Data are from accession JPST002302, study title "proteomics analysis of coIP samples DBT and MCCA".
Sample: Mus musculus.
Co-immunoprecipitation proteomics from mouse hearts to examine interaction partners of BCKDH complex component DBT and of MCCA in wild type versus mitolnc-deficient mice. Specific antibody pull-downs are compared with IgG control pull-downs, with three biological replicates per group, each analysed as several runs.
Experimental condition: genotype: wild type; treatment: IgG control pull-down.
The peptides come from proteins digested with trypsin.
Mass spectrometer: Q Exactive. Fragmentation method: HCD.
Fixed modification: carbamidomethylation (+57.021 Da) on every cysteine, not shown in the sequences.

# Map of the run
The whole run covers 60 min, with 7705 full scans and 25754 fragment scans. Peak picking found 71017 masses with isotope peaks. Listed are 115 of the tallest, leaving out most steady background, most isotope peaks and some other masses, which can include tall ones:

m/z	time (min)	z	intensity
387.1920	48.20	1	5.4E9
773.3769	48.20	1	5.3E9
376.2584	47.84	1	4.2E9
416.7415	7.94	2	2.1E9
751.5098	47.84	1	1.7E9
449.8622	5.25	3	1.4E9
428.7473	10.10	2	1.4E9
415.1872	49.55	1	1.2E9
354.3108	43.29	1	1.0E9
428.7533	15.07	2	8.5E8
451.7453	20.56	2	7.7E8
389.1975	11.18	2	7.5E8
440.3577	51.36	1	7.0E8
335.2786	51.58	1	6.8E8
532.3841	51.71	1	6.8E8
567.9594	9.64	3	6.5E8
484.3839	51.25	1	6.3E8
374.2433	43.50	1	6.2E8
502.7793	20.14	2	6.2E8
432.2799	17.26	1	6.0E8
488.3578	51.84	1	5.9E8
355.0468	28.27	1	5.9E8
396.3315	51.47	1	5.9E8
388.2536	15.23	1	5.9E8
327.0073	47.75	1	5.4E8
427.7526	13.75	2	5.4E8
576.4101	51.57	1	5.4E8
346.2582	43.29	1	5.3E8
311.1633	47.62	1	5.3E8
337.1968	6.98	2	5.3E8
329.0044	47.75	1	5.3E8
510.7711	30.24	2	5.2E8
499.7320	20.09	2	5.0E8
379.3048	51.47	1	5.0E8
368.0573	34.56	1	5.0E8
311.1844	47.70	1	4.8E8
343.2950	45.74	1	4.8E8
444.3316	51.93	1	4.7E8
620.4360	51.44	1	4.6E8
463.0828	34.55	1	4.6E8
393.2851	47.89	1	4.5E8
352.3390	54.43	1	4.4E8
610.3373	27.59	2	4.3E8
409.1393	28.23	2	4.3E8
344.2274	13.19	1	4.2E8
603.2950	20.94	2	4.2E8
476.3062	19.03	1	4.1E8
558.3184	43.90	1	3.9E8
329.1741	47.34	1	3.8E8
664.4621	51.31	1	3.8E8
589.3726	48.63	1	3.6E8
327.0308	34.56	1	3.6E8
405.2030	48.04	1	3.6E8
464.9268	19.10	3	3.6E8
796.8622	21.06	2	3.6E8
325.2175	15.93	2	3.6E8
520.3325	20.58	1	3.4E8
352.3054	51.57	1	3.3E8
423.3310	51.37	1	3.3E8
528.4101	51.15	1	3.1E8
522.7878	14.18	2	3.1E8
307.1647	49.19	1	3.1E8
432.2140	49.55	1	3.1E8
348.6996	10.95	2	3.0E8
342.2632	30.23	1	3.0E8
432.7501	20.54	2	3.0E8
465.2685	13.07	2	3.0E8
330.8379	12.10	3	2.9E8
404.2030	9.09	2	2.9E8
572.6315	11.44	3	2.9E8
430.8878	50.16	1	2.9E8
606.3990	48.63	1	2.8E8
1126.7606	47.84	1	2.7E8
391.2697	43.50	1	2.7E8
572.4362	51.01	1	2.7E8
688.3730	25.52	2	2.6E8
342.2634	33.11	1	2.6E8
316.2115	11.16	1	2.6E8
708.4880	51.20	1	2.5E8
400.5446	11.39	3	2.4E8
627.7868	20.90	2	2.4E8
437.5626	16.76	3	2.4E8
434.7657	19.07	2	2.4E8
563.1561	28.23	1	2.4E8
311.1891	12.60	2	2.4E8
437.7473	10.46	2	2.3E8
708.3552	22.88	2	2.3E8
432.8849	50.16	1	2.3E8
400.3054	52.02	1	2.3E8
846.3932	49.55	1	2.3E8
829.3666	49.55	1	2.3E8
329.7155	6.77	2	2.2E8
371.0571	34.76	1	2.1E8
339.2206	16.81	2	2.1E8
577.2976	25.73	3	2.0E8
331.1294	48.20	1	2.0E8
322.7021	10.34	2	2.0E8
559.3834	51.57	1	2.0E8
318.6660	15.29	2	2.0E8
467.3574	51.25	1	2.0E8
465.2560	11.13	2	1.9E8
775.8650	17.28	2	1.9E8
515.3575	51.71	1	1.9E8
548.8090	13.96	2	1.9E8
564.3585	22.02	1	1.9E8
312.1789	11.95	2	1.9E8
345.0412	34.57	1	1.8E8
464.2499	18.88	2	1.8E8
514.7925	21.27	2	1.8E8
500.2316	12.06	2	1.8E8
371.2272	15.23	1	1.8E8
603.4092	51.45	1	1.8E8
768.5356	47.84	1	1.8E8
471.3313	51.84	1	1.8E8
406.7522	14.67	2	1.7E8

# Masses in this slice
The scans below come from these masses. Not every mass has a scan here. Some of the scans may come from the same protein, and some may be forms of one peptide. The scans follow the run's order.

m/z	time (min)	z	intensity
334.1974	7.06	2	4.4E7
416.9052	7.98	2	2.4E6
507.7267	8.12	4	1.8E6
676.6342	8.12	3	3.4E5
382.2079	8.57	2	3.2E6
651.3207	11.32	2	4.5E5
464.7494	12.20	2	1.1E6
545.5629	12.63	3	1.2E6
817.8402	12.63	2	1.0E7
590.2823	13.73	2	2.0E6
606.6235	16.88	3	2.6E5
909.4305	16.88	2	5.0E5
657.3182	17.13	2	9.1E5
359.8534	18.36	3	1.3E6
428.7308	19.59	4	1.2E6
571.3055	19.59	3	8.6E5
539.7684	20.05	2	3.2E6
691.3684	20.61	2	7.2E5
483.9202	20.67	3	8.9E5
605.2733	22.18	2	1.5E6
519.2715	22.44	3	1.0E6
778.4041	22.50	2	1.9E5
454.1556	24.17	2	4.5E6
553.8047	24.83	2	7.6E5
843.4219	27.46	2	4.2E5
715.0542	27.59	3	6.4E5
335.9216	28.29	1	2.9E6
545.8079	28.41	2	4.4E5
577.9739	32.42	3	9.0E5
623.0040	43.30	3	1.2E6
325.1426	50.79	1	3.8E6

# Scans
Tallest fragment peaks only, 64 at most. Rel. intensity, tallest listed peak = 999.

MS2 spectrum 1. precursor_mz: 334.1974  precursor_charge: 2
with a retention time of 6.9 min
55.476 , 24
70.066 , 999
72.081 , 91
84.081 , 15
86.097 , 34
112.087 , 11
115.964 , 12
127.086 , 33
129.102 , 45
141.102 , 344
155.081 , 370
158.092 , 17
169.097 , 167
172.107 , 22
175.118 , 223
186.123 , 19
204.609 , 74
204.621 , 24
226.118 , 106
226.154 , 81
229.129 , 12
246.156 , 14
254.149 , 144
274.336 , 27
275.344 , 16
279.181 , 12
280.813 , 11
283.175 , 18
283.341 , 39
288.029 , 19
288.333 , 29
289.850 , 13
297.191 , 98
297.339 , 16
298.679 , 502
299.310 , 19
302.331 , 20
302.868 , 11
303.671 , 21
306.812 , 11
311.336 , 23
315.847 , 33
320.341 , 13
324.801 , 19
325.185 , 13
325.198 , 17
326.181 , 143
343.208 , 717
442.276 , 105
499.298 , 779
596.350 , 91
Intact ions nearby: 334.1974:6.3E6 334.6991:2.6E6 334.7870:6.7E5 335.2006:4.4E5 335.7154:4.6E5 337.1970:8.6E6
Fragment annotation:
- 70.066: imm(P)
- 72.081: imm(V)
- 112.087: imm(R-NH3)
- 127.086: internal PG-CO
- 141.102: a2
- 155.081: internal PG
- 158.092: y1-NH3
- 169.097: b2
- 175.118: y1
- 226.118: b3
- 229.129: y2-NH3
- 246.156: y2
- 254.149: internal PGV
- 297.191: a4
- 298.679: y6++
- 325.185: b4
- 325.198: y3-H2O
- 326.181: y3-NH3
- 343.208: y3
- 442.276: y4
- 499.298: y5
- 596.350: y6
Call: APGVPAR
Confidence in the match: 99%
Source protein: Ig-like domain-containing protein (I6L9E2)

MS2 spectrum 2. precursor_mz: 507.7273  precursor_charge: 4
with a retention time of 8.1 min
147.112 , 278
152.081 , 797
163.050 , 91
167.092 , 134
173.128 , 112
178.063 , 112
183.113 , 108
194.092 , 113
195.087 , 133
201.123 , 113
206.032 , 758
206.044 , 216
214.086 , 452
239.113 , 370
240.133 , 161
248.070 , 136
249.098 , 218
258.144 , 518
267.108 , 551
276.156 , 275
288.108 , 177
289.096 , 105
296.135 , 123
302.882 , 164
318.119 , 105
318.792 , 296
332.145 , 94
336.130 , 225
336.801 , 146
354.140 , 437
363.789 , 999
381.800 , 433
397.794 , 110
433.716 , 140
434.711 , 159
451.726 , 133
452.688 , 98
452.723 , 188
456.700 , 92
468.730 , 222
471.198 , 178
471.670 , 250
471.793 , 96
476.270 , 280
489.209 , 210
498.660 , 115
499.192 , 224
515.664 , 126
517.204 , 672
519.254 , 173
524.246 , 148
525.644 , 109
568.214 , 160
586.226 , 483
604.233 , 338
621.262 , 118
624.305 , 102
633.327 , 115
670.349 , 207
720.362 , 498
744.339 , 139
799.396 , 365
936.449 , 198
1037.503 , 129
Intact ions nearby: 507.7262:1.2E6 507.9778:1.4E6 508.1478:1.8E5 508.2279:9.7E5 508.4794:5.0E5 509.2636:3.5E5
Fragment annotation:
- 147.112: y1
- 152.081: a1
- 167.092: internal GH-CO
- 173.128: internal VT-CO
- 183.113: internal VT-H2O
- 195.087: internal GH
- 201.123: internal VT
- 239.113: a2
- 248.070: internal SC
- 249.098: b2-H2O
- 258.144: y2-H2O
- 267.108: b2
- 276.156: y2
- 289.096: internal CQ
- 296.135: internal GHT
- 336.130: b3-H2O
- 354.140: b3
- 468.730: y8++
- 476.270: y4
- 489.209: a4
- 499.192: b4-H2O
- 517.204: b4
- 519.254: y9++
- 586.226: b5-H2O
- 604.233: b5
- 624.305: y11-NH3++
- 670.349: y6
- 799.396: y7
- 936.449: y8
- 1037.503: y9
Call: [Acetyl]-HSSYSCQVTHEGHTVEK
Confidence in the match: 85%
Source protein: Anti-human Langerin 2G3 lambda chain (G0YP42)

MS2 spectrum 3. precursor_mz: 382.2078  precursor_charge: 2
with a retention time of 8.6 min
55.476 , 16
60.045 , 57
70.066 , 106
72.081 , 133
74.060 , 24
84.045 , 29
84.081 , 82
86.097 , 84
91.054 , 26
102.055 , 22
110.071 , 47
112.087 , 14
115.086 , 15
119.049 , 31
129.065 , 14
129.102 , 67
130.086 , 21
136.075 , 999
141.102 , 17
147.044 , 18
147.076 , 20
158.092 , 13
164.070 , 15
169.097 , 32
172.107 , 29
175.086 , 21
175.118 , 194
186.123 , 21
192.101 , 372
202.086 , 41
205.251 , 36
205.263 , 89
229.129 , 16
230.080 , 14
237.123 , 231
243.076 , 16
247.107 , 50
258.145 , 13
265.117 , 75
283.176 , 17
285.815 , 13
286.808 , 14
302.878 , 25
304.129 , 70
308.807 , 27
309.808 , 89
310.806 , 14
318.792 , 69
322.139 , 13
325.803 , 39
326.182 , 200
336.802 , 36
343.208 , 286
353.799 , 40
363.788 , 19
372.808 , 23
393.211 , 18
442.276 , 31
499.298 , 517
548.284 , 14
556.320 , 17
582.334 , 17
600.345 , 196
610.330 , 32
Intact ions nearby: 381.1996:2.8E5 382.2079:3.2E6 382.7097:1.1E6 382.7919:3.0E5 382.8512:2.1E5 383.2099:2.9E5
Fragment annotation:
- 70.066: imm(P)
- 72.081: imm(V)
- 74.060: imm(T)
- 112.087: imm(R-NH3)
- 136.075: imm(Y)
- 141.102: internal AP-CO
- 158.092: y1-NH3
- 169.097: internal AP
- 175.118: y1
- 237.123: a2
- 247.107: b2-H2O
- 258.145: internal TGV
- 265.117: b2
- 304.129: b3-H2O
- 322.139: b3
- 326.182: y3-NH3
- 343.208: y3
- 442.276: y4
- 499.298: y5
- 582.334: y6-H2O
- 600.345: y6
Call: YTGVAPR
Confidence in the match: 98%
Source protein: A disintegrin and metalloproteinase with thrombospondin motifs 4 (Adamts4, Q8BNJ2)

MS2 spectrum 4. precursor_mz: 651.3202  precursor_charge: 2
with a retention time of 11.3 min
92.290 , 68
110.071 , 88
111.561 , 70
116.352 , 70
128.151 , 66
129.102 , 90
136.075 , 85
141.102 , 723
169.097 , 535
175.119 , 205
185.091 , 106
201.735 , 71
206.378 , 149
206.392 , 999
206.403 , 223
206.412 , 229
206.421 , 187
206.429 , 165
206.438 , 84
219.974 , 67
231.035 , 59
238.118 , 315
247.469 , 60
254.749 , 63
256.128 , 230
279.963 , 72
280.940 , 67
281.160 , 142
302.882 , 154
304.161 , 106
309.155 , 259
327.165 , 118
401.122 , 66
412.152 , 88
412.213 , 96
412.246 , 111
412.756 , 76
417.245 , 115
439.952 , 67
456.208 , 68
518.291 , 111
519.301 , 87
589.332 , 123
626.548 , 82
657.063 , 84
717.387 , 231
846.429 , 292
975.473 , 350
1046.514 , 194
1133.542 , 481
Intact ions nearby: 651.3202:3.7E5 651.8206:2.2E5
Fragment annotation:
- 141.102: a2
- 169.097: b2
- 175.119: y1
- 238.118: b3-H2O
- 256.128: b3
- 304.161: y2
- 309.155: b4-H2O
- 327.165: b4
- 417.245: y3
- 456.208: b5
- 518.291: y4
- 589.332: y5
- 717.387: y6
- 846.429: y7
- 975.473: y8
- 1046.514: y9
- 1133.542: y10
Call: [Delta:H(2)C(2)]-AASAEEQATIER
Confidence in the match: 80%
Source protein: Small ribosomal subunit protein uS7m (Mrps7, Q80X85), if the peptide is right

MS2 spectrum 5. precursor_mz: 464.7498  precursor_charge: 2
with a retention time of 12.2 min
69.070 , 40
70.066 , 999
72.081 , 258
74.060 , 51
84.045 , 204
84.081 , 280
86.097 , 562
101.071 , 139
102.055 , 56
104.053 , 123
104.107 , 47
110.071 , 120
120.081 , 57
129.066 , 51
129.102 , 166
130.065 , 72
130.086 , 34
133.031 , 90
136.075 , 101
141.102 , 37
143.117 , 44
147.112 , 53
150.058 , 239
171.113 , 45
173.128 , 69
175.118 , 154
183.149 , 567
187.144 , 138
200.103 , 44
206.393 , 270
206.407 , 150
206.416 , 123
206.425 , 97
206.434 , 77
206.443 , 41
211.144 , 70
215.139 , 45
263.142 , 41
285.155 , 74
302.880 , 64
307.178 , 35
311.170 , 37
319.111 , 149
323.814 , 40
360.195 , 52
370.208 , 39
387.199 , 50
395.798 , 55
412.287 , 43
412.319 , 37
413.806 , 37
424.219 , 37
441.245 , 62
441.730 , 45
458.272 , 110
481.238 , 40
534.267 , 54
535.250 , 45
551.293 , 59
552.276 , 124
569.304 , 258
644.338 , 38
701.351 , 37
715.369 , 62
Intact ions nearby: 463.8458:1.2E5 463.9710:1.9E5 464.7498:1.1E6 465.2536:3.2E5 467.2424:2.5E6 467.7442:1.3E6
Fragment annotation:
- 70.066: imm(P)
- 84.045: imm(Q-NH3)
- 84.081: imm(K-NH3)
- 86.097: imm(L/I)
- 101.071: imm(Q)
- 104.053: imm(M)
- 143.117: a1
- 150.058: y1
- 171.113: b1
- 263.142: y2
- 285.155: b5++
- 360.195: y3
- 370.208: b3
- 424.219: b4-NH3
- 441.245: b4
- 551.293: b5-H2O
- 552.276: b5-NH3
- 569.304: b5
Call: [Acetyl]-KAQAQPIM
Confidence in the match: 75%
Source protein: ATP synthase peripheral stalk subunit b, mitochondrial (Atp5pb, Q9CQQ7), if the peptide is right

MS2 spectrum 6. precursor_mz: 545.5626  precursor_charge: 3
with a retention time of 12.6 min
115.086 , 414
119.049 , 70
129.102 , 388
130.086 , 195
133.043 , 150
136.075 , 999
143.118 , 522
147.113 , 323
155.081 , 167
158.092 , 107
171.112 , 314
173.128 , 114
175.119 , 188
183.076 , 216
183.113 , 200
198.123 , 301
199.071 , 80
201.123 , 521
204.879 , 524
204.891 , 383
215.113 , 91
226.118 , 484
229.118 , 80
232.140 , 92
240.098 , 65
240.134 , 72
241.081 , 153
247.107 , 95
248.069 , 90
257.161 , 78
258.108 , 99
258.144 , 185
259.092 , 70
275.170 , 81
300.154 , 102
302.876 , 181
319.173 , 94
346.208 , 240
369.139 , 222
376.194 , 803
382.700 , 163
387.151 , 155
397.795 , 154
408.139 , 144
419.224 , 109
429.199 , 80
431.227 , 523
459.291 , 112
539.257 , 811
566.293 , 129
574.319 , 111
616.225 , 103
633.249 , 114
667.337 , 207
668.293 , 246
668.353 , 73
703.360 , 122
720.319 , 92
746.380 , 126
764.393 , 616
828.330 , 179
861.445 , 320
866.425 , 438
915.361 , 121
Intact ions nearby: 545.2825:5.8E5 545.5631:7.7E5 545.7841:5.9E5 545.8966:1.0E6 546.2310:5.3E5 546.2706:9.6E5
Fragment annotation:
- 133.043: imm(C(cam))
- 136.075: imm(Y)
- 143.118: a2
- 158.092: y1-NH3
- 171.112: b2
- 175.119: y1
- 215.113: y2-NH3
- 232.140: y2
- 300.154: b3
- 319.173: y3
- 369.139: internal EEQ-H2O
- 376.194: y4
- 387.151: internal EEQ
- 429.199: b4
- 539.257: y5
- 668.293: y6
- 720.319: b6
- 828.330: y7
- 915.361: y8
Call: AVEEQYSCEYGSGR
Confidence in the match: 99%
Source protein: Solute carrier family 25 member 3 (Slc25a3, G5E902)

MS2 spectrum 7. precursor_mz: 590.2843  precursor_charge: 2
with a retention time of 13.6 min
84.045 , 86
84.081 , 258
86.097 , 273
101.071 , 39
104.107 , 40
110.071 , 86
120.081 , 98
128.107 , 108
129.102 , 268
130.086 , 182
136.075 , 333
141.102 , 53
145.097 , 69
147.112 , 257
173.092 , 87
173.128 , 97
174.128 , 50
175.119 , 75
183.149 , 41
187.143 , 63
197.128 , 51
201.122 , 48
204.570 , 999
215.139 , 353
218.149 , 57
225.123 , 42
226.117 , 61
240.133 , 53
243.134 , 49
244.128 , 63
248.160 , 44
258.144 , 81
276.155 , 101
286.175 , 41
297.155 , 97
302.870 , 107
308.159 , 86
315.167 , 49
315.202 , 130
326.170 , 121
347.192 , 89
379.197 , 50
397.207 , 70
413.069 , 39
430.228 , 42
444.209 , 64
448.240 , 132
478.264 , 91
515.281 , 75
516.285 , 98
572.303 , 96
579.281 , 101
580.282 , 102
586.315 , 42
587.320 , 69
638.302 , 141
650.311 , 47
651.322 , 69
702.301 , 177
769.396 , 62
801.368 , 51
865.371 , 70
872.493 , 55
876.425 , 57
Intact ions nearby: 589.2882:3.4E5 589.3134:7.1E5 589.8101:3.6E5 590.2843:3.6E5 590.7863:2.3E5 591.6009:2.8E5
Fragment annotation:
- 84.081: imm(K-NH3)
- 129.102: y1-H2O
- 130.086: y1-NH3
- 136.075: imm(Y)
- 147.112: y1
- 201.122: y2-NH3
- 218.149: y2
- 315.202: y3
- 478.264: y4
- 638.302: b5-CH4SO
- 702.301: b5
- 801.368: b6-CH4SO
- 865.371: b6
- 876.425: y7
Call: M[Oxidation]RPWDYPAK
Confidence in the match: 99%
Source protein: Small ribosomal subunit protein mS34 (Mrps34, Q9JIK9)

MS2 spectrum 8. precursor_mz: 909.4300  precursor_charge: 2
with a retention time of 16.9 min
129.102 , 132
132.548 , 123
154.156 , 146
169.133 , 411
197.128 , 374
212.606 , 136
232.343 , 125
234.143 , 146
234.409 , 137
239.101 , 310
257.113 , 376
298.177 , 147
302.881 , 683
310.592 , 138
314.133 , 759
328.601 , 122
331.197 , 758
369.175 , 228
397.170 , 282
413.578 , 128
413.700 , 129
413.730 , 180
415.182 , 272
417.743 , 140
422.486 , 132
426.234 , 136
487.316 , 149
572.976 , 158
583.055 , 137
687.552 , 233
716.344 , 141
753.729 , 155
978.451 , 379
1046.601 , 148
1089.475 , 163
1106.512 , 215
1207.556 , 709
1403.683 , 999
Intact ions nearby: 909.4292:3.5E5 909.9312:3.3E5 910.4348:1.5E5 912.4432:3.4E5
Fragment annotation:
- 129.102: y1-H2O
- 169.133: internal PV-CO
- 197.128: internal PV
- 234.143: y2
- 239.101: b2-H2O
- 257.113: b2
- 298.177: internal TPV
- 314.133: b3
- 331.197: y3
- 397.170: b4-H2O
- 415.182: b4
- 426.234: internal PVTQ
- 978.451: y9
- 1089.475: y10-NH3
- 1106.512: y10
- 1207.556: y11
- 1403.683: y13
Call: [Acetyl]-VDGTPVTQGMETTQPSK
Confidence in the match: 85%
Source protein: Anti-human Langerin 2G3 lambda chain (G0YP42)

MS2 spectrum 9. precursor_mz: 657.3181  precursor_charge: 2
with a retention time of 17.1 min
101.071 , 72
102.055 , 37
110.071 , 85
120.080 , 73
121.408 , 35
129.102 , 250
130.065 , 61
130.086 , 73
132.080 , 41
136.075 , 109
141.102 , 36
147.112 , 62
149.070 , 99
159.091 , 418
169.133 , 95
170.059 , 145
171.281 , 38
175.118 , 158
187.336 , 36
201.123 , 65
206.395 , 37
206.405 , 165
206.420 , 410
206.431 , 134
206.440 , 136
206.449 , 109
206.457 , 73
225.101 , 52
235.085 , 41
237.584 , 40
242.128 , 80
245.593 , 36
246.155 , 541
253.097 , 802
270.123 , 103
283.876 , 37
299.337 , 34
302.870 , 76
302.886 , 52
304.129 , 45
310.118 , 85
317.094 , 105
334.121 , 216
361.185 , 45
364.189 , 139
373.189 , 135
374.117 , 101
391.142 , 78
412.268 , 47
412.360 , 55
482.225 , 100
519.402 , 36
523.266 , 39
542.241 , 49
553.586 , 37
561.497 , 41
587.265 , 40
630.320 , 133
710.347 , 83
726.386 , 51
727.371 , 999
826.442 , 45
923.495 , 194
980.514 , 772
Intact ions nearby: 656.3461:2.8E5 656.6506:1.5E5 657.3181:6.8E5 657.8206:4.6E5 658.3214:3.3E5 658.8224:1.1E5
Fragment annotation:
- 159.091: imm(W)
- 175.118: y1
- 246.155: y2
- 270.123: b2-CH4SO
- 334.121: b2
- 361.185: y3
- 364.189: y7++
- 391.142: b3
- 482.225: internal PPTAN[Deamidated]
- 523.266: b5-CH4SO
- 587.265: b5
- 630.320: y6
- 710.347: y7-NH3
- 727.371: y7
- 826.442: y8
- 923.495: y9
- 980.514: y10
Call: WM[Oxidation]GPVPPTAN[Deamidated]AR
Confidence in the match: 99%
Source protein: Glutathione S-transferase kappa 1 (Gstk1, Q9DCM2)

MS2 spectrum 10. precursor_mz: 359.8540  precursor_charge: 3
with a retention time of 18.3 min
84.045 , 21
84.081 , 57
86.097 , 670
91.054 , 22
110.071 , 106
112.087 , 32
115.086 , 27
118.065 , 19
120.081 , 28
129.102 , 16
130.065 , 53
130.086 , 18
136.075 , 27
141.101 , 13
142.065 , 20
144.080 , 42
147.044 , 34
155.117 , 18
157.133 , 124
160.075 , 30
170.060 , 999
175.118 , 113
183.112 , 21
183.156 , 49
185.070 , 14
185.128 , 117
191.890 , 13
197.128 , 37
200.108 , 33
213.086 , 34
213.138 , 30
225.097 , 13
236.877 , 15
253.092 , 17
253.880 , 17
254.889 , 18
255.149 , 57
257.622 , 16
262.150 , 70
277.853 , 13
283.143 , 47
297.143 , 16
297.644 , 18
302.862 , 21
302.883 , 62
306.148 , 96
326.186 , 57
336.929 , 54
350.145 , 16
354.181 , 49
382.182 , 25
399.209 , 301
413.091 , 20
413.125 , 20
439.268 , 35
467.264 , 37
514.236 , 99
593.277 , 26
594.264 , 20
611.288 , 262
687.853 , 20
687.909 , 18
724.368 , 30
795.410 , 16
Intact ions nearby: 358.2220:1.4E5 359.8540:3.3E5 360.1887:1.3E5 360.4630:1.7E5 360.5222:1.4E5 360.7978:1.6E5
Fragment annotation:
- 84.045: b1
- 86.097: imm(L/I)
- 110.071: imm(H)
- 112.087: imm(R-NH3)
- 175.118: y1
- 197.128: b2
- 200.108: y3++
- 213.086: internal PD
- 225.097: internal HS
- 253.092: internal DH
- 257.622: y4++
- 262.150: y2
- 297.143: y5-H2O++
- 306.148: y5++
- 350.145: internal PDH
- 354.181: precursor-NH3+++
- 382.182: y3-NH3
- 399.209: y3
- 514.236: y4
- 593.277: y5-H2O
- 594.264: y5-NH3
- 611.288: y5
Call: [Delta:H(2)C(2)]-GIRNPDHSR
Confidence in the match: 90%
Source protein: E3 SUMO-protein ligase PIAS2 (Pias2, Q8C5D8) (or a close relative)

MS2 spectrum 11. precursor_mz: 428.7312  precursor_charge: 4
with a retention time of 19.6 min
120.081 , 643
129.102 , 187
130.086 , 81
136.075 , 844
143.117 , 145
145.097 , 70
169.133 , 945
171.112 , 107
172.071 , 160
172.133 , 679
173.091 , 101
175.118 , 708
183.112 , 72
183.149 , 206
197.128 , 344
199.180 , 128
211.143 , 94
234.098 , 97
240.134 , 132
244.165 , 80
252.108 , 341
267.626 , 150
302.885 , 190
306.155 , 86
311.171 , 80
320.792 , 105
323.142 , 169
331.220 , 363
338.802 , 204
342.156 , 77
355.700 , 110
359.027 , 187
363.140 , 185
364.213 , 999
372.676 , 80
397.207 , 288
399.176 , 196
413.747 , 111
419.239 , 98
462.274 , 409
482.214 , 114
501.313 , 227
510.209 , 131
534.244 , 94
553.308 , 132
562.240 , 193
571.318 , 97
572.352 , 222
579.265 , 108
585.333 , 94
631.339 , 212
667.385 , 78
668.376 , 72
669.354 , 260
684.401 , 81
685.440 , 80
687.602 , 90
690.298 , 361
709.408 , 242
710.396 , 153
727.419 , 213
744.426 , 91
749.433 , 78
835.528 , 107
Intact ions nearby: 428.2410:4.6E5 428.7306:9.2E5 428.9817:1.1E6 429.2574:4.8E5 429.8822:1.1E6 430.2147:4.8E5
Fragment annotation:
- 120.081: imm(F)
- 136.075: imm(Y)
- 169.133: internal VP-CO
- 175.118: y1
- 183.149: internal PL-CO
- 197.128: internal VP
- 211.143: internal PL
- 234.098: b3-H2O
- 252.108: b3
- 331.220: y2
- 342.156: internal GHF
- 355.700: y6-NH3++
- 364.213: y6++
- 397.207: internal PLAD
- 399.176: b4
- 413.747: y7++
- 462.274: y8++
- 534.244: a5
- 553.308: internal PLADR
- 562.240: b5
- 690.298: b6
- 709.408: y6-H2O
- 710.396: y6-NH3
- 727.419: y6
Call: GGHFYQVPVPLADRR
Confidence in the match: 99%
Source protein: Small ribosomal subunit protein uS7m (Mrps7, Q80X85)

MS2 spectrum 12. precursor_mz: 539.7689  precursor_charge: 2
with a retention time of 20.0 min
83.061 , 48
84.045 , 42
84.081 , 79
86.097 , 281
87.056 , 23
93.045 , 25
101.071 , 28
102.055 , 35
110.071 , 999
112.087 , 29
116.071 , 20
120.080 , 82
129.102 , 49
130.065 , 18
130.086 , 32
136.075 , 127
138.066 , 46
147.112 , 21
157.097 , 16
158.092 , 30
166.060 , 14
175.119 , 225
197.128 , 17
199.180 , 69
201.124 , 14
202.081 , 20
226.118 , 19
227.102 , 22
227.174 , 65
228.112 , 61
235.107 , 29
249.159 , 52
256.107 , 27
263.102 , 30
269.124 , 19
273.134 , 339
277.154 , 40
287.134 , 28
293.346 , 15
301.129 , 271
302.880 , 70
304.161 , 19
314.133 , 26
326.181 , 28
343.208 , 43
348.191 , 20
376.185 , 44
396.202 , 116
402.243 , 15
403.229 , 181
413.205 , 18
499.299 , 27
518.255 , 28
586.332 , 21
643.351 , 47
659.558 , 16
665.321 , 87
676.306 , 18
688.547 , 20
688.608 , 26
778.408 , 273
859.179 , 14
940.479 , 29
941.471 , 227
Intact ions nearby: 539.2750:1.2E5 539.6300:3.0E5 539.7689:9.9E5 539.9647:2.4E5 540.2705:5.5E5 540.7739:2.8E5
Fragment annotation:
- 86.097: imm(L/I)
- 110.071: imm(H)
- 112.087: imm(R-NH3)
- 120.080: imm(F)
- 136.075: imm(Y)
- 158.092: y1-NH3
- 175.119: y1
- 235.107: internal FD-CO
- 249.159: internal YL-CO
- 263.102: internal FD
- 273.134: a2
- 277.154: internal YL
- 287.134: y2-NH3
- 301.129: b2
- 304.161: y2
- 376.185: internal LFD
- 396.202: b3-H2O
- 403.229: y3
- 518.255: y4
- 665.321: y5
- 676.306: b5
- 778.408: y6
- 941.471: y7
Call: HYLFDVQ[Deamidated]R
Confidence in the match: 99%
Source protein: ATP synthase peripheral stalk subunit b, mitochondrial (Atp5pb, Q9CQQ7)

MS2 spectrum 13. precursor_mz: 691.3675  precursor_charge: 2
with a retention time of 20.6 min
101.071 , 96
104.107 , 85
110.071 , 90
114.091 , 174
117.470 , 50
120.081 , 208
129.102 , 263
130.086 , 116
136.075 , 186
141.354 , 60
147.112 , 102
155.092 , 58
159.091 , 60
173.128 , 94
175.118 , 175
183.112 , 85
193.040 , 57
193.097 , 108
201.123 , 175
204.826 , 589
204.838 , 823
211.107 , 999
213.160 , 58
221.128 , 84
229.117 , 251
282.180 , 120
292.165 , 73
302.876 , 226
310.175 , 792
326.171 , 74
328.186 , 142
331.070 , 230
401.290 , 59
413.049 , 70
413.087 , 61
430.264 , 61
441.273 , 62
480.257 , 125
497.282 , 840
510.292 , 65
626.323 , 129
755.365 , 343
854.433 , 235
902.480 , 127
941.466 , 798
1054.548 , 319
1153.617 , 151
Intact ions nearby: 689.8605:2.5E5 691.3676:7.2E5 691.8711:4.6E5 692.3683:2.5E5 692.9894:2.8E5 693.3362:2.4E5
Fragment annotation:
- 101.071: imm(Q)
- 114.091: a1
- 175.118: y1
- 201.123: a2
- 211.107: b2-H2O
- 213.160: internal VI
- 229.117: b2
- 310.175: b3-H2O
- 328.186: b3
- 441.273: b4
- 480.257: y4-NH3
- 497.282: y4
- 510.292: b5-H2O
- 626.323: y5
- 755.365: y6
- 854.433: y7
- 941.466: y8
- 1054.548: y9
- 1153.617: y10
Call: [Acetyl]-VSVISVEEPPQR
Confidence in the match: 85%
Source protein: Electron transfer flavoprotein subunit beta (Etfb, Q9DCW4)

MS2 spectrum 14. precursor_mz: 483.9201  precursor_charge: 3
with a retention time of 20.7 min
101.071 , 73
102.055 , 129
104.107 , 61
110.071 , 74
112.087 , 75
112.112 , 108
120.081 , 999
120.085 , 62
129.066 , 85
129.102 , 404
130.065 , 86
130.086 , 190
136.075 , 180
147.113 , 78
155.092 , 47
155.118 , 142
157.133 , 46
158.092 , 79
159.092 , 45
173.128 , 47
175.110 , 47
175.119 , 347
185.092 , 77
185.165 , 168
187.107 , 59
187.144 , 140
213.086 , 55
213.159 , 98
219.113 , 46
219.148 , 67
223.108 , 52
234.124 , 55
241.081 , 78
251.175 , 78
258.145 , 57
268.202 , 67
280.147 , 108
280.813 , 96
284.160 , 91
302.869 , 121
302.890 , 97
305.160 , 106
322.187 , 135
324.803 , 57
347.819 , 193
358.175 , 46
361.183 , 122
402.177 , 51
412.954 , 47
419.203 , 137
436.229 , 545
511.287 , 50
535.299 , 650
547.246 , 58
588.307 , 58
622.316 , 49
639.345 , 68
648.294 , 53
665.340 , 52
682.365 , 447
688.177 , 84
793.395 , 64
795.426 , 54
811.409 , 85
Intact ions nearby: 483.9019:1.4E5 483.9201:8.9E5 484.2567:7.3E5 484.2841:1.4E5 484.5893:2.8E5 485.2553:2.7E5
Fragment annotation:
- 101.071: imm(Q)
- 102.055: imm(E)
- 112.087: imm(R-NH3)
- 112.112: a1
- 120.081: imm(F)
- 158.092: y1-NH3
- 175.119: y1
- 251.175: b2-NH3
- 258.145: internal KE
- 268.202: b2
- 305.160: y2-NH3
- 322.187: y2
- 419.203: y3-NH3
- 436.229: y3
- 511.287: b4
- 535.299: y4
- 622.316: b5-NH3
- 639.345: b5
- 665.340: y5-NH3
- 682.365: y5
- 793.395: y6-H2O
- 811.409: y6
Call: [Delta:H(2)C(2)]-LKENQEFVNFR
Confidence in the match: 85%
Source protein: Protein NipSnap homolog 2 (Nipsnap2, O55126)

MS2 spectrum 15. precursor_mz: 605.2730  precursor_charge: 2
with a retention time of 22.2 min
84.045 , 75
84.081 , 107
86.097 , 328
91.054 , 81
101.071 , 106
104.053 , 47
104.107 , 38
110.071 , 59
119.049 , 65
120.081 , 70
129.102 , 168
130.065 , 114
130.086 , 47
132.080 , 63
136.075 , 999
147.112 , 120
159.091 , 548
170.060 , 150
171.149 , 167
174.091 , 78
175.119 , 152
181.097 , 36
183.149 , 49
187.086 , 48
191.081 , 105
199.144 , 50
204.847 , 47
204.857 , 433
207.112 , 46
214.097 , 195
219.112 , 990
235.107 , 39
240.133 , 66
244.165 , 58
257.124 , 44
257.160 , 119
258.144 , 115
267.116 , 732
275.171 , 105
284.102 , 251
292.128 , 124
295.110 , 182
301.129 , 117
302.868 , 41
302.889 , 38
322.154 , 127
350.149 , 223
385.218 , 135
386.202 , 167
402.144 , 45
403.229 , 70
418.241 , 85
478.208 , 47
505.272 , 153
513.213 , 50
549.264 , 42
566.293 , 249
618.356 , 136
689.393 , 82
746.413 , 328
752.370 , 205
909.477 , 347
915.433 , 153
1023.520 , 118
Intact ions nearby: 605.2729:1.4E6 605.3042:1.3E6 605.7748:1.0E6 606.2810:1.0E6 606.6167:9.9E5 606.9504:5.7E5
Fragment annotation:
- 84.045: imm(Q-NH3)
- 84.081: imm(K-NH3)
- 101.071: imm(Q)
- 104.053: imm(M)
- 129.102: y1-H2O
- 130.086: y1-NH3
- 136.075: imm(Y)
- 147.112: y1
- 159.091: imm(W)
- 257.160: y2-H2O
- 258.144: y2-NH3
- 267.116: a2
- 275.171: y2
- 295.110: b2
- 385.218: y3-H2O
- 386.202: y3-NH3
- 403.229: y3
- 478.208: internal WYQ
- 513.213: internal YWY
- 549.264: y4-NH3
- 566.293: y4
- 752.370: y5
- 915.433: y6
Call: YMYWYQQK
Confidence in the match: 99%
Source protein: Ig-like domain-containing protein (I6L9E2)

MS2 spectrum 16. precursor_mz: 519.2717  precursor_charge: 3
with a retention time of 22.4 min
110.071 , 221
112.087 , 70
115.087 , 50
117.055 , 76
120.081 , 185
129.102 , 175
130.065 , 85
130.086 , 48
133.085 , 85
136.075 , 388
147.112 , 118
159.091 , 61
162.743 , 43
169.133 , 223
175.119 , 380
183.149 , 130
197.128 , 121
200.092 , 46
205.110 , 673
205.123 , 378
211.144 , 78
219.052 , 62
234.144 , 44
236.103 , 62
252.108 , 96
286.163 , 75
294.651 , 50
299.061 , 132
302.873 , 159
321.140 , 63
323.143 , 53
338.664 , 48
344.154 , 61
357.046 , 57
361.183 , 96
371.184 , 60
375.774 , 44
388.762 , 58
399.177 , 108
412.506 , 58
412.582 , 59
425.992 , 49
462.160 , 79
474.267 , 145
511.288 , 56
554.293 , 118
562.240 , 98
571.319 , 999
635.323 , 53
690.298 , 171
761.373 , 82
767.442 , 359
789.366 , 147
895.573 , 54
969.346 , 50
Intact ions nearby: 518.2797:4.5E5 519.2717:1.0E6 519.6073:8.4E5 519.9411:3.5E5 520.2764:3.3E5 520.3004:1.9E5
Against scan 11, the neutral mass is about 156.10 Da lighter. Recurring here: that scan's b3, b4, b5, b6 and y1. Moved by the same mass, divided by the ion's charge: that scan's y6 to 571.319 (y5 here), y6++ to 286.163 (y5++ here).
Fragment annotation:
- 110.071: imm(H)
- 112.087: imm(R-NH3)
- 120.081: imm(F)
- 136.075: imm(Y)
- 169.133: internal VP-CO
- 175.119: y1
- 183.149: internal PL-CO
- 197.128: internal VP
- 200.092: b4++
- 211.144: internal PL
- 252.108: b3
- 286.163: y5++
- 344.154: y3-NH3
- 361.183: y3
- 371.184: a4
- 399.177: b4
- 474.267: y4
- 554.293: y5-NH3
- 562.240: b5
- 571.319: y5
- 690.298: b6
- 761.373: a7
- 767.442: y7
- 789.366: b7
Call: GGHFYQVPVPLADR
Confidence in the match: 99%
Source protein: Small ribosomal subunit protein uS7m (Mrps7, Q80X85)

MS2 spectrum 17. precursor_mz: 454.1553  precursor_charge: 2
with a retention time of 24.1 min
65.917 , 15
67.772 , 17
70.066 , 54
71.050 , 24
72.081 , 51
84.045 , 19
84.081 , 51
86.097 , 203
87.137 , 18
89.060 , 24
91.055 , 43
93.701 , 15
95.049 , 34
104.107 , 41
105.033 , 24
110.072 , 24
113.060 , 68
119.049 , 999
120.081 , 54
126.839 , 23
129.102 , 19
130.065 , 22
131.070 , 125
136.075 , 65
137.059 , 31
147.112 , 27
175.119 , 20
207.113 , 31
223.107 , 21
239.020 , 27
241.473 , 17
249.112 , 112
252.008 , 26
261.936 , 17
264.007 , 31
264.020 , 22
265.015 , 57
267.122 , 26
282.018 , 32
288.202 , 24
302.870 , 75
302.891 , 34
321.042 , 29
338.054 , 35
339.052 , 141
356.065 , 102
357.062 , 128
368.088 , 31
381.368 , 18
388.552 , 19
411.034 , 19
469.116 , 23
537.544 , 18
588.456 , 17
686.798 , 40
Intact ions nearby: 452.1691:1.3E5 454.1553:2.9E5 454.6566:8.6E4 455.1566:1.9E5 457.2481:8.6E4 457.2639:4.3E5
Fragment annotation: none
Call: no reliable match

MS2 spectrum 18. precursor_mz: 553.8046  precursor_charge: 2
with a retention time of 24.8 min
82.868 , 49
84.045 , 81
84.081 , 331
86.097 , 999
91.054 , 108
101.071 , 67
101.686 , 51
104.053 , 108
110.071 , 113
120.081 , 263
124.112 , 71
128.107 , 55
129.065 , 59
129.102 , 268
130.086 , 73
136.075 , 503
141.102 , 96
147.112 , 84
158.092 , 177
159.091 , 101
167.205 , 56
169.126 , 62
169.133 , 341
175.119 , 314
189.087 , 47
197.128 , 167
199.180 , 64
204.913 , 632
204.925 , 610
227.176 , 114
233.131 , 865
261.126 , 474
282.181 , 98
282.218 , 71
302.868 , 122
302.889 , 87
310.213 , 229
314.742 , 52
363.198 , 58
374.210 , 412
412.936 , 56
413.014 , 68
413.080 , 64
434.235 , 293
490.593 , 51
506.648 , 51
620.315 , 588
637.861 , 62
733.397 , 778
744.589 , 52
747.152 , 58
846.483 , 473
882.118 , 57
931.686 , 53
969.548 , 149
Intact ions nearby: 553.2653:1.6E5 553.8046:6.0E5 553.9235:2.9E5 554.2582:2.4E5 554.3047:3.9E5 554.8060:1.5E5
Fragment annotation:
- 86.097: imm(L/I)
- 104.053: imm(M)
- 158.092: y1-NH3
- 159.091: imm(W)
- 175.119: y1
- 189.087: internal ST
- 197.128: b2-CH4SO
- 199.180: internal LI-CO
- 227.176: internal LI
- 233.131: a2
- 261.126: b2
- 310.213: b3-CH4SO
- 363.198: y3
- 374.210: b3
- 434.235: y4
- 620.315: y5
- 733.397: y6
- 846.483: y7
Call: M[Oxidation]LIIWASTR
Confidence in the match: 99%
Source protein: Immunoglobulin kappa variable 8-34 (Igkv8-34, A0A0G2JDU0)

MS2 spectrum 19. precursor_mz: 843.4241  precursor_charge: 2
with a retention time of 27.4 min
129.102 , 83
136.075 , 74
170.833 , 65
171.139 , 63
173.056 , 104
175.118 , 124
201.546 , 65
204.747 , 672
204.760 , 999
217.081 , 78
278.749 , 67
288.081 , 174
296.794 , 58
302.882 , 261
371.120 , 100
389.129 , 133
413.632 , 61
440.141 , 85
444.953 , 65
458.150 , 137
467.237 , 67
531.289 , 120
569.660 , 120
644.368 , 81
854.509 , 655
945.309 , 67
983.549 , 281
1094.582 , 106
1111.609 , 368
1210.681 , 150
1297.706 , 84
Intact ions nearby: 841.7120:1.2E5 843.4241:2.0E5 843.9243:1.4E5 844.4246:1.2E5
Fragment annotation:
- 173.056: b2
- 175.118: y1
- 217.081: internal DT
- 288.081: b3
- 371.120: b4-H2O
- 389.129: b4
- 458.150: b5-H2O
- 531.289: y4
- 644.368: y5
- 854.509: y7
- 983.549: y8
- 1094.582: y9-NH3
- 1111.609: y9
- 1210.681: y10
- 1297.706: y11
Call: N[Deamidated]GDTSVQEPLLNLER
Confidence in the match: 98%
Source protein: Small ribosomal subunit protein mS34 (Mrps34, Q9JIK9)

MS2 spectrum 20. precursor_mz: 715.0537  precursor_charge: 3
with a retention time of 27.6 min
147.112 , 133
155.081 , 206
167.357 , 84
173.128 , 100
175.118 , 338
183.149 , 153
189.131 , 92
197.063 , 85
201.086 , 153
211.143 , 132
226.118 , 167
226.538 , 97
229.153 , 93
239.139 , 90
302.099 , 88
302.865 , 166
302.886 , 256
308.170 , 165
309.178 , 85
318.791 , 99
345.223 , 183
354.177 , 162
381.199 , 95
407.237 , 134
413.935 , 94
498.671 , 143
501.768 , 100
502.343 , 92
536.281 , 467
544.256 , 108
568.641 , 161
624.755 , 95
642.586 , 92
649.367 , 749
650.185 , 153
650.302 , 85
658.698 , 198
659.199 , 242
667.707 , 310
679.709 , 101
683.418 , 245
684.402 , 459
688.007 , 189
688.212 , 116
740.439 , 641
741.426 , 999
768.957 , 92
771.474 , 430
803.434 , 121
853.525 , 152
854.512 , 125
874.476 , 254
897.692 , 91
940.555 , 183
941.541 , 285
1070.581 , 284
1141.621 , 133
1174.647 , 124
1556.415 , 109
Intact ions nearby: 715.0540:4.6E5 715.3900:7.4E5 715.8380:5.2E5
Fragment annotation:
- 155.081: internal PG
- 175.118: y1
- 183.149: internal IP-CO
- 201.086: internal AE
- 211.143: internal IP
- 226.118: internal PGA
- 308.170: b3
- 345.223: y3
- 354.177: internal PGAQ
- 407.237: b4
- 501.768: b10++
- 536.281: b5
- 649.367: b6
- 684.402: y6
- 741.426: y7
- 803.434: b8
- 854.512: y8
- 874.476: b9
- 941.541: y9
- 1070.581: y10
- 1141.621: y11
Call: GIHVEIPGAQAESLGPLQ[Deamidated]VAR
Confidence in the match: 90%
Source protein: Electron transfer flavoprotein subunit beta (Etfb, Q9DCW4)

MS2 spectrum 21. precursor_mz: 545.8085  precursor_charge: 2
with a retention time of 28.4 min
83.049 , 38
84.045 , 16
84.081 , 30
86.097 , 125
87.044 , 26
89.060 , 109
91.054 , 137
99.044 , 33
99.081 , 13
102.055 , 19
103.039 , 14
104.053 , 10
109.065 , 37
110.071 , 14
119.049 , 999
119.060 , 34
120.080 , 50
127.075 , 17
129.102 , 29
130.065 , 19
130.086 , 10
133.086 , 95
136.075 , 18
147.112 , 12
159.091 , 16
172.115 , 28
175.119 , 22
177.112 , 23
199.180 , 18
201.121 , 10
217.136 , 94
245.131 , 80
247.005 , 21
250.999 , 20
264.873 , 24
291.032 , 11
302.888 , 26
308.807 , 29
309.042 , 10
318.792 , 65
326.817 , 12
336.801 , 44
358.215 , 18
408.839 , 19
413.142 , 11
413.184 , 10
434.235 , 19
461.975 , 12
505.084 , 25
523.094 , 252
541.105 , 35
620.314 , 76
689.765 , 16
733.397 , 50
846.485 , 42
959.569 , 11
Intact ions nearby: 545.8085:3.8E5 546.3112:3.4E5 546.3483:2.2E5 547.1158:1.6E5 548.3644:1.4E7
Relative to scan 18, the neutral mass is about 15.99 Da lighter. Shared peaks include scan 18's y1, y4, y5, y6 and y7. Shifted by that mass: that scan's b2 to 245.131, b3 to 358.215.
Fragment annotation:
- 86.097: imm(L/I)
- 104.053: imm(M)
- 159.091: imm(W)
- 175.119: y1
- 217.136: a2
- 245.131: b2
- 358.215: b3
- 434.235: y4
- 620.314: y5
- 733.397: y6
- 846.485: y7
- 959.569: y8
Call: MLIIWASTR
Confidence in the match: 99%
Source protein: Immunoglobulin kappa variable 8-34 (Igkv8-34, A0A0G2JDU0)

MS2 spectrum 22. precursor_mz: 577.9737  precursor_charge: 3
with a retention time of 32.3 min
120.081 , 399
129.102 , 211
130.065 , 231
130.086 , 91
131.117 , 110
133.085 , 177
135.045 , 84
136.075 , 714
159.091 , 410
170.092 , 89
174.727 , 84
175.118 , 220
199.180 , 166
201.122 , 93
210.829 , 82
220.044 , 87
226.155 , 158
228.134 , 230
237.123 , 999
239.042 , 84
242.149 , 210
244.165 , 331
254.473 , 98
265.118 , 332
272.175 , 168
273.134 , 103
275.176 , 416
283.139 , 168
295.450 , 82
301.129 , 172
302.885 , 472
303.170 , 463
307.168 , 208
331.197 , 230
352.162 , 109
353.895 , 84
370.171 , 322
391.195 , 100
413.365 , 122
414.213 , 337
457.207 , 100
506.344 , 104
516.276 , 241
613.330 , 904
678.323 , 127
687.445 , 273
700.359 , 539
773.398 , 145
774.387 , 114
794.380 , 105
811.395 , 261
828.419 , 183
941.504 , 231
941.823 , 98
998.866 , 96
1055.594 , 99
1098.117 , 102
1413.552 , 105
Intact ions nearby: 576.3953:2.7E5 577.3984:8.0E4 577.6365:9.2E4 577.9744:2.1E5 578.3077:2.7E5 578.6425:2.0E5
Fragment annotation:
- 129.102: y1-H2O
- 130.086: y1-NH3
- 136.075: imm(Y)
- 159.091: imm(W)
- 226.155: y2-H2O
- 228.134: internal LN
- 237.123: a2
- 242.149: internal LQ
- 244.165: y2
- 265.118: b2
- 273.134: internal NW-CO
- 283.139: internal PGQ
- 301.129: internal NW
- 307.168: y6++
- 331.197: y3
- 370.171: internal QSPG
- 391.195: internal YLN
- 414.213: internal LNW
- 516.276: y5
- 613.330: y6
- 678.323: b5
- 700.359: y7
- 773.398: b6-H2O
- 774.387: b6-NH3
- 811.395: y8-NH3
- 828.419: y8
- 941.504: y9
Call: TYLNWLLQSPGQSPK
Confidence in the match: 75%

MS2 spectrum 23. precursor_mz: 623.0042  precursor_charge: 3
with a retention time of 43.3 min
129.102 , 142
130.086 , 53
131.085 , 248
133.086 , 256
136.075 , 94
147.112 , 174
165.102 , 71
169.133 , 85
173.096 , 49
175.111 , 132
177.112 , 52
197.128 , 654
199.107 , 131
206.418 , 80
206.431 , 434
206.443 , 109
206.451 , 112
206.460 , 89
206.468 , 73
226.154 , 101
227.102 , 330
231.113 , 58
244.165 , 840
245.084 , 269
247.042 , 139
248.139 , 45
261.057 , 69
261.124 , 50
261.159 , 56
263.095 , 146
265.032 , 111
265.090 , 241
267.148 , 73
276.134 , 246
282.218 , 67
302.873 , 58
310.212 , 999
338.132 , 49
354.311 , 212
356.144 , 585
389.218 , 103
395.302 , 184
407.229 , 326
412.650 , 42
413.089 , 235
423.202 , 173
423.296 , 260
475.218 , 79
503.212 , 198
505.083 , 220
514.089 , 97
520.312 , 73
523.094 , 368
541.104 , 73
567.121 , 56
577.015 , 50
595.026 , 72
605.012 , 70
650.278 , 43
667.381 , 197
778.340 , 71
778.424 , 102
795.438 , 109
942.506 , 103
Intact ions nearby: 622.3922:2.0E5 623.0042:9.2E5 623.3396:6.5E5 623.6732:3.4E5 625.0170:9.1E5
Fragment annotation:
- 129.102: y1-H2O
- 130.086: y1-NH3
- 136.075: imm(Y)
- 147.112: y1
- 169.133: a2
- 197.128: b2
- 226.154: y2-H2O
- 244.165: y2
- 282.218: a3
- 310.212: b3
- 338.132: internal PEE-H2O
- 356.144: internal PEE
- 389.218: y3-H2O
- 395.302: a4
- 407.229: y3
- 423.202: internal FFQ
- 423.296: b4
- 503.212: internal PEEF
- 520.312: y4
- 650.278: internal PEEFF
- 667.381: y5
- 778.340: internal PEEFFQ
- 795.438: y6
- 942.506: y7
Call: [Delta:H(2)C(2)]-LGLIPEEFFQFLYPK
Confidence in the match: 90%
Source protein: ATP synthase peripheral stalk subunit b, mitochondrial (Atp5pb, Q9CQQ7)

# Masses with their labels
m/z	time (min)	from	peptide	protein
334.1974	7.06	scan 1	APGVPAR	Ig-like domain-containing protein (I6L9E2)
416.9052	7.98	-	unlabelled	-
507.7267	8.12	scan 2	[Acetyl]-HSSYSCQVTHEGHTVEK	Anti-human Langerin 2G3 lambda chain (G0YP42)
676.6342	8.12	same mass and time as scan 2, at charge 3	[Acetyl]-HSSYSCQVTHEGHTVEK	Anti-human Langerin 2G3 lambda chain (G0YP42)
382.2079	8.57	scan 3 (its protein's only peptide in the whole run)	YTGVAPR	Adamts4 (rests on one peptide)
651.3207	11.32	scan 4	[Delta:H(2)C(2)]-AASAEEQATIER (uncertain)	Mrps7, if the peptide is right
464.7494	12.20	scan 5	[Acetyl]-KAQAQPIM (uncertain)	Atp5pb, if the peptide is right
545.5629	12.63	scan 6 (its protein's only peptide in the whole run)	AVEEQYSCEYGSGR	Slc25a3 (rests on one peptide)
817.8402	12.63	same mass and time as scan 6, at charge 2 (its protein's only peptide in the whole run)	AVEEQYSCEYGSGR	Slc25a3 (rests on one peptide)
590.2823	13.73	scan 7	M[Oxidation]RPWDYPAK	Mrps34
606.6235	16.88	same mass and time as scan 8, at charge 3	[Acetyl]-VDGTPVTQGMETTQPSK	Anti-human Langerin 2G3 lambda chain (G0YP42)
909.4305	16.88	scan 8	[Acetyl]-VDGTPVTQGMETTQPSK	Anti-human Langerin 2G3 lambda chain (G0YP42)
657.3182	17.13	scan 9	WM[Oxidation]GPVPPTAN[Deamidated]AR	Gstk1
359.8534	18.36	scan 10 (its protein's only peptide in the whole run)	[Delta:H(2)C(2)]-GIRNPDHSR	Pias2 (or a close relative) (rests on one peptide)
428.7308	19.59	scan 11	GGHFYQVPVPLADRR	Mrps7
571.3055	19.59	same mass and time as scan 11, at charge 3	GGHFYQVPVPLADRR	Mrps7
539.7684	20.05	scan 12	HYLFDVQ[Deamidated]R	Atp5pb
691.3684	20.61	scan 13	[Acetyl]-VSVISVEEPPQR	Etfb
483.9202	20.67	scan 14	[Delta:H(2)C(2)]-LKENQEFVNFR	Nipsnap2
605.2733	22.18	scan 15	YMYWYQQK	Ig-like domain-containing protein (I6L9E2)
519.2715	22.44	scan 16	GGHFYQVPVPLADR	Mrps7
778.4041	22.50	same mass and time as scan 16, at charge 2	GGHFYQVPVPLADR	Mrps7
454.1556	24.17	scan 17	unlabelled	-
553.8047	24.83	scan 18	M[Oxidation]LIIWASTR	Igkv8-34
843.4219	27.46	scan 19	N[Deamidated]GDTSVQEPLLNLER	Mrps34
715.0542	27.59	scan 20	GIHVEIPGAQAESLGPLQ[Deamidated]VAR	Etfb
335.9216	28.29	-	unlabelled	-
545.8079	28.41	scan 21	MLIIWASTR	Igkv8-34
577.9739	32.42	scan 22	TYLNWLLQSPGQSPK (uncertain)	-
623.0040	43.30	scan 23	[Delta:H(2)C(2)]-LGLIPEEFFQFLYPK	Atp5pb
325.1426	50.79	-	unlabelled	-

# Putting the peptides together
- Scans 1 and 15: 2 peptides of Ig-like domain-containing protein (I6L9E2). These scans cover residues 53-60 and 76-82 of its 235 residues.
- Scans 2 and 8: 2 peptides of Anti-human Langerin 2G3 lambda chain (G0YP42). These scans cover residues 172-188 and 210-226 of its 234 residues.
- Scans 7 and 19: 2 peptides of Small ribosomal subunit protein mS34 (Mrps34, Q9JIK9). These scans cover residues 181-195 and 198-206 of its 218 residues.
- Scans 11 and 16: 2 peptides of Small ribosomal subunit protein uS7m (Mrps7, Q80X85). These scans cover residues 164-178 of its 242 residues. Scan 4 may belong here too.
- Scans 12 and 23: 2 peptides of ATP synthase peripheral stalk subunit b, mitochondrial (Atp5pb, Q9CQQ7). These scans cover residues 56-70 and 164-171 of its 256 residues. Scan 5 may belong here too.
- Scans 13 and 20: 2 peptides of Electron transfer flavoprotein subunit beta (Etfb, Q9DCW4). These scans cover residues 86-106 and 222-233 of its 255 residues.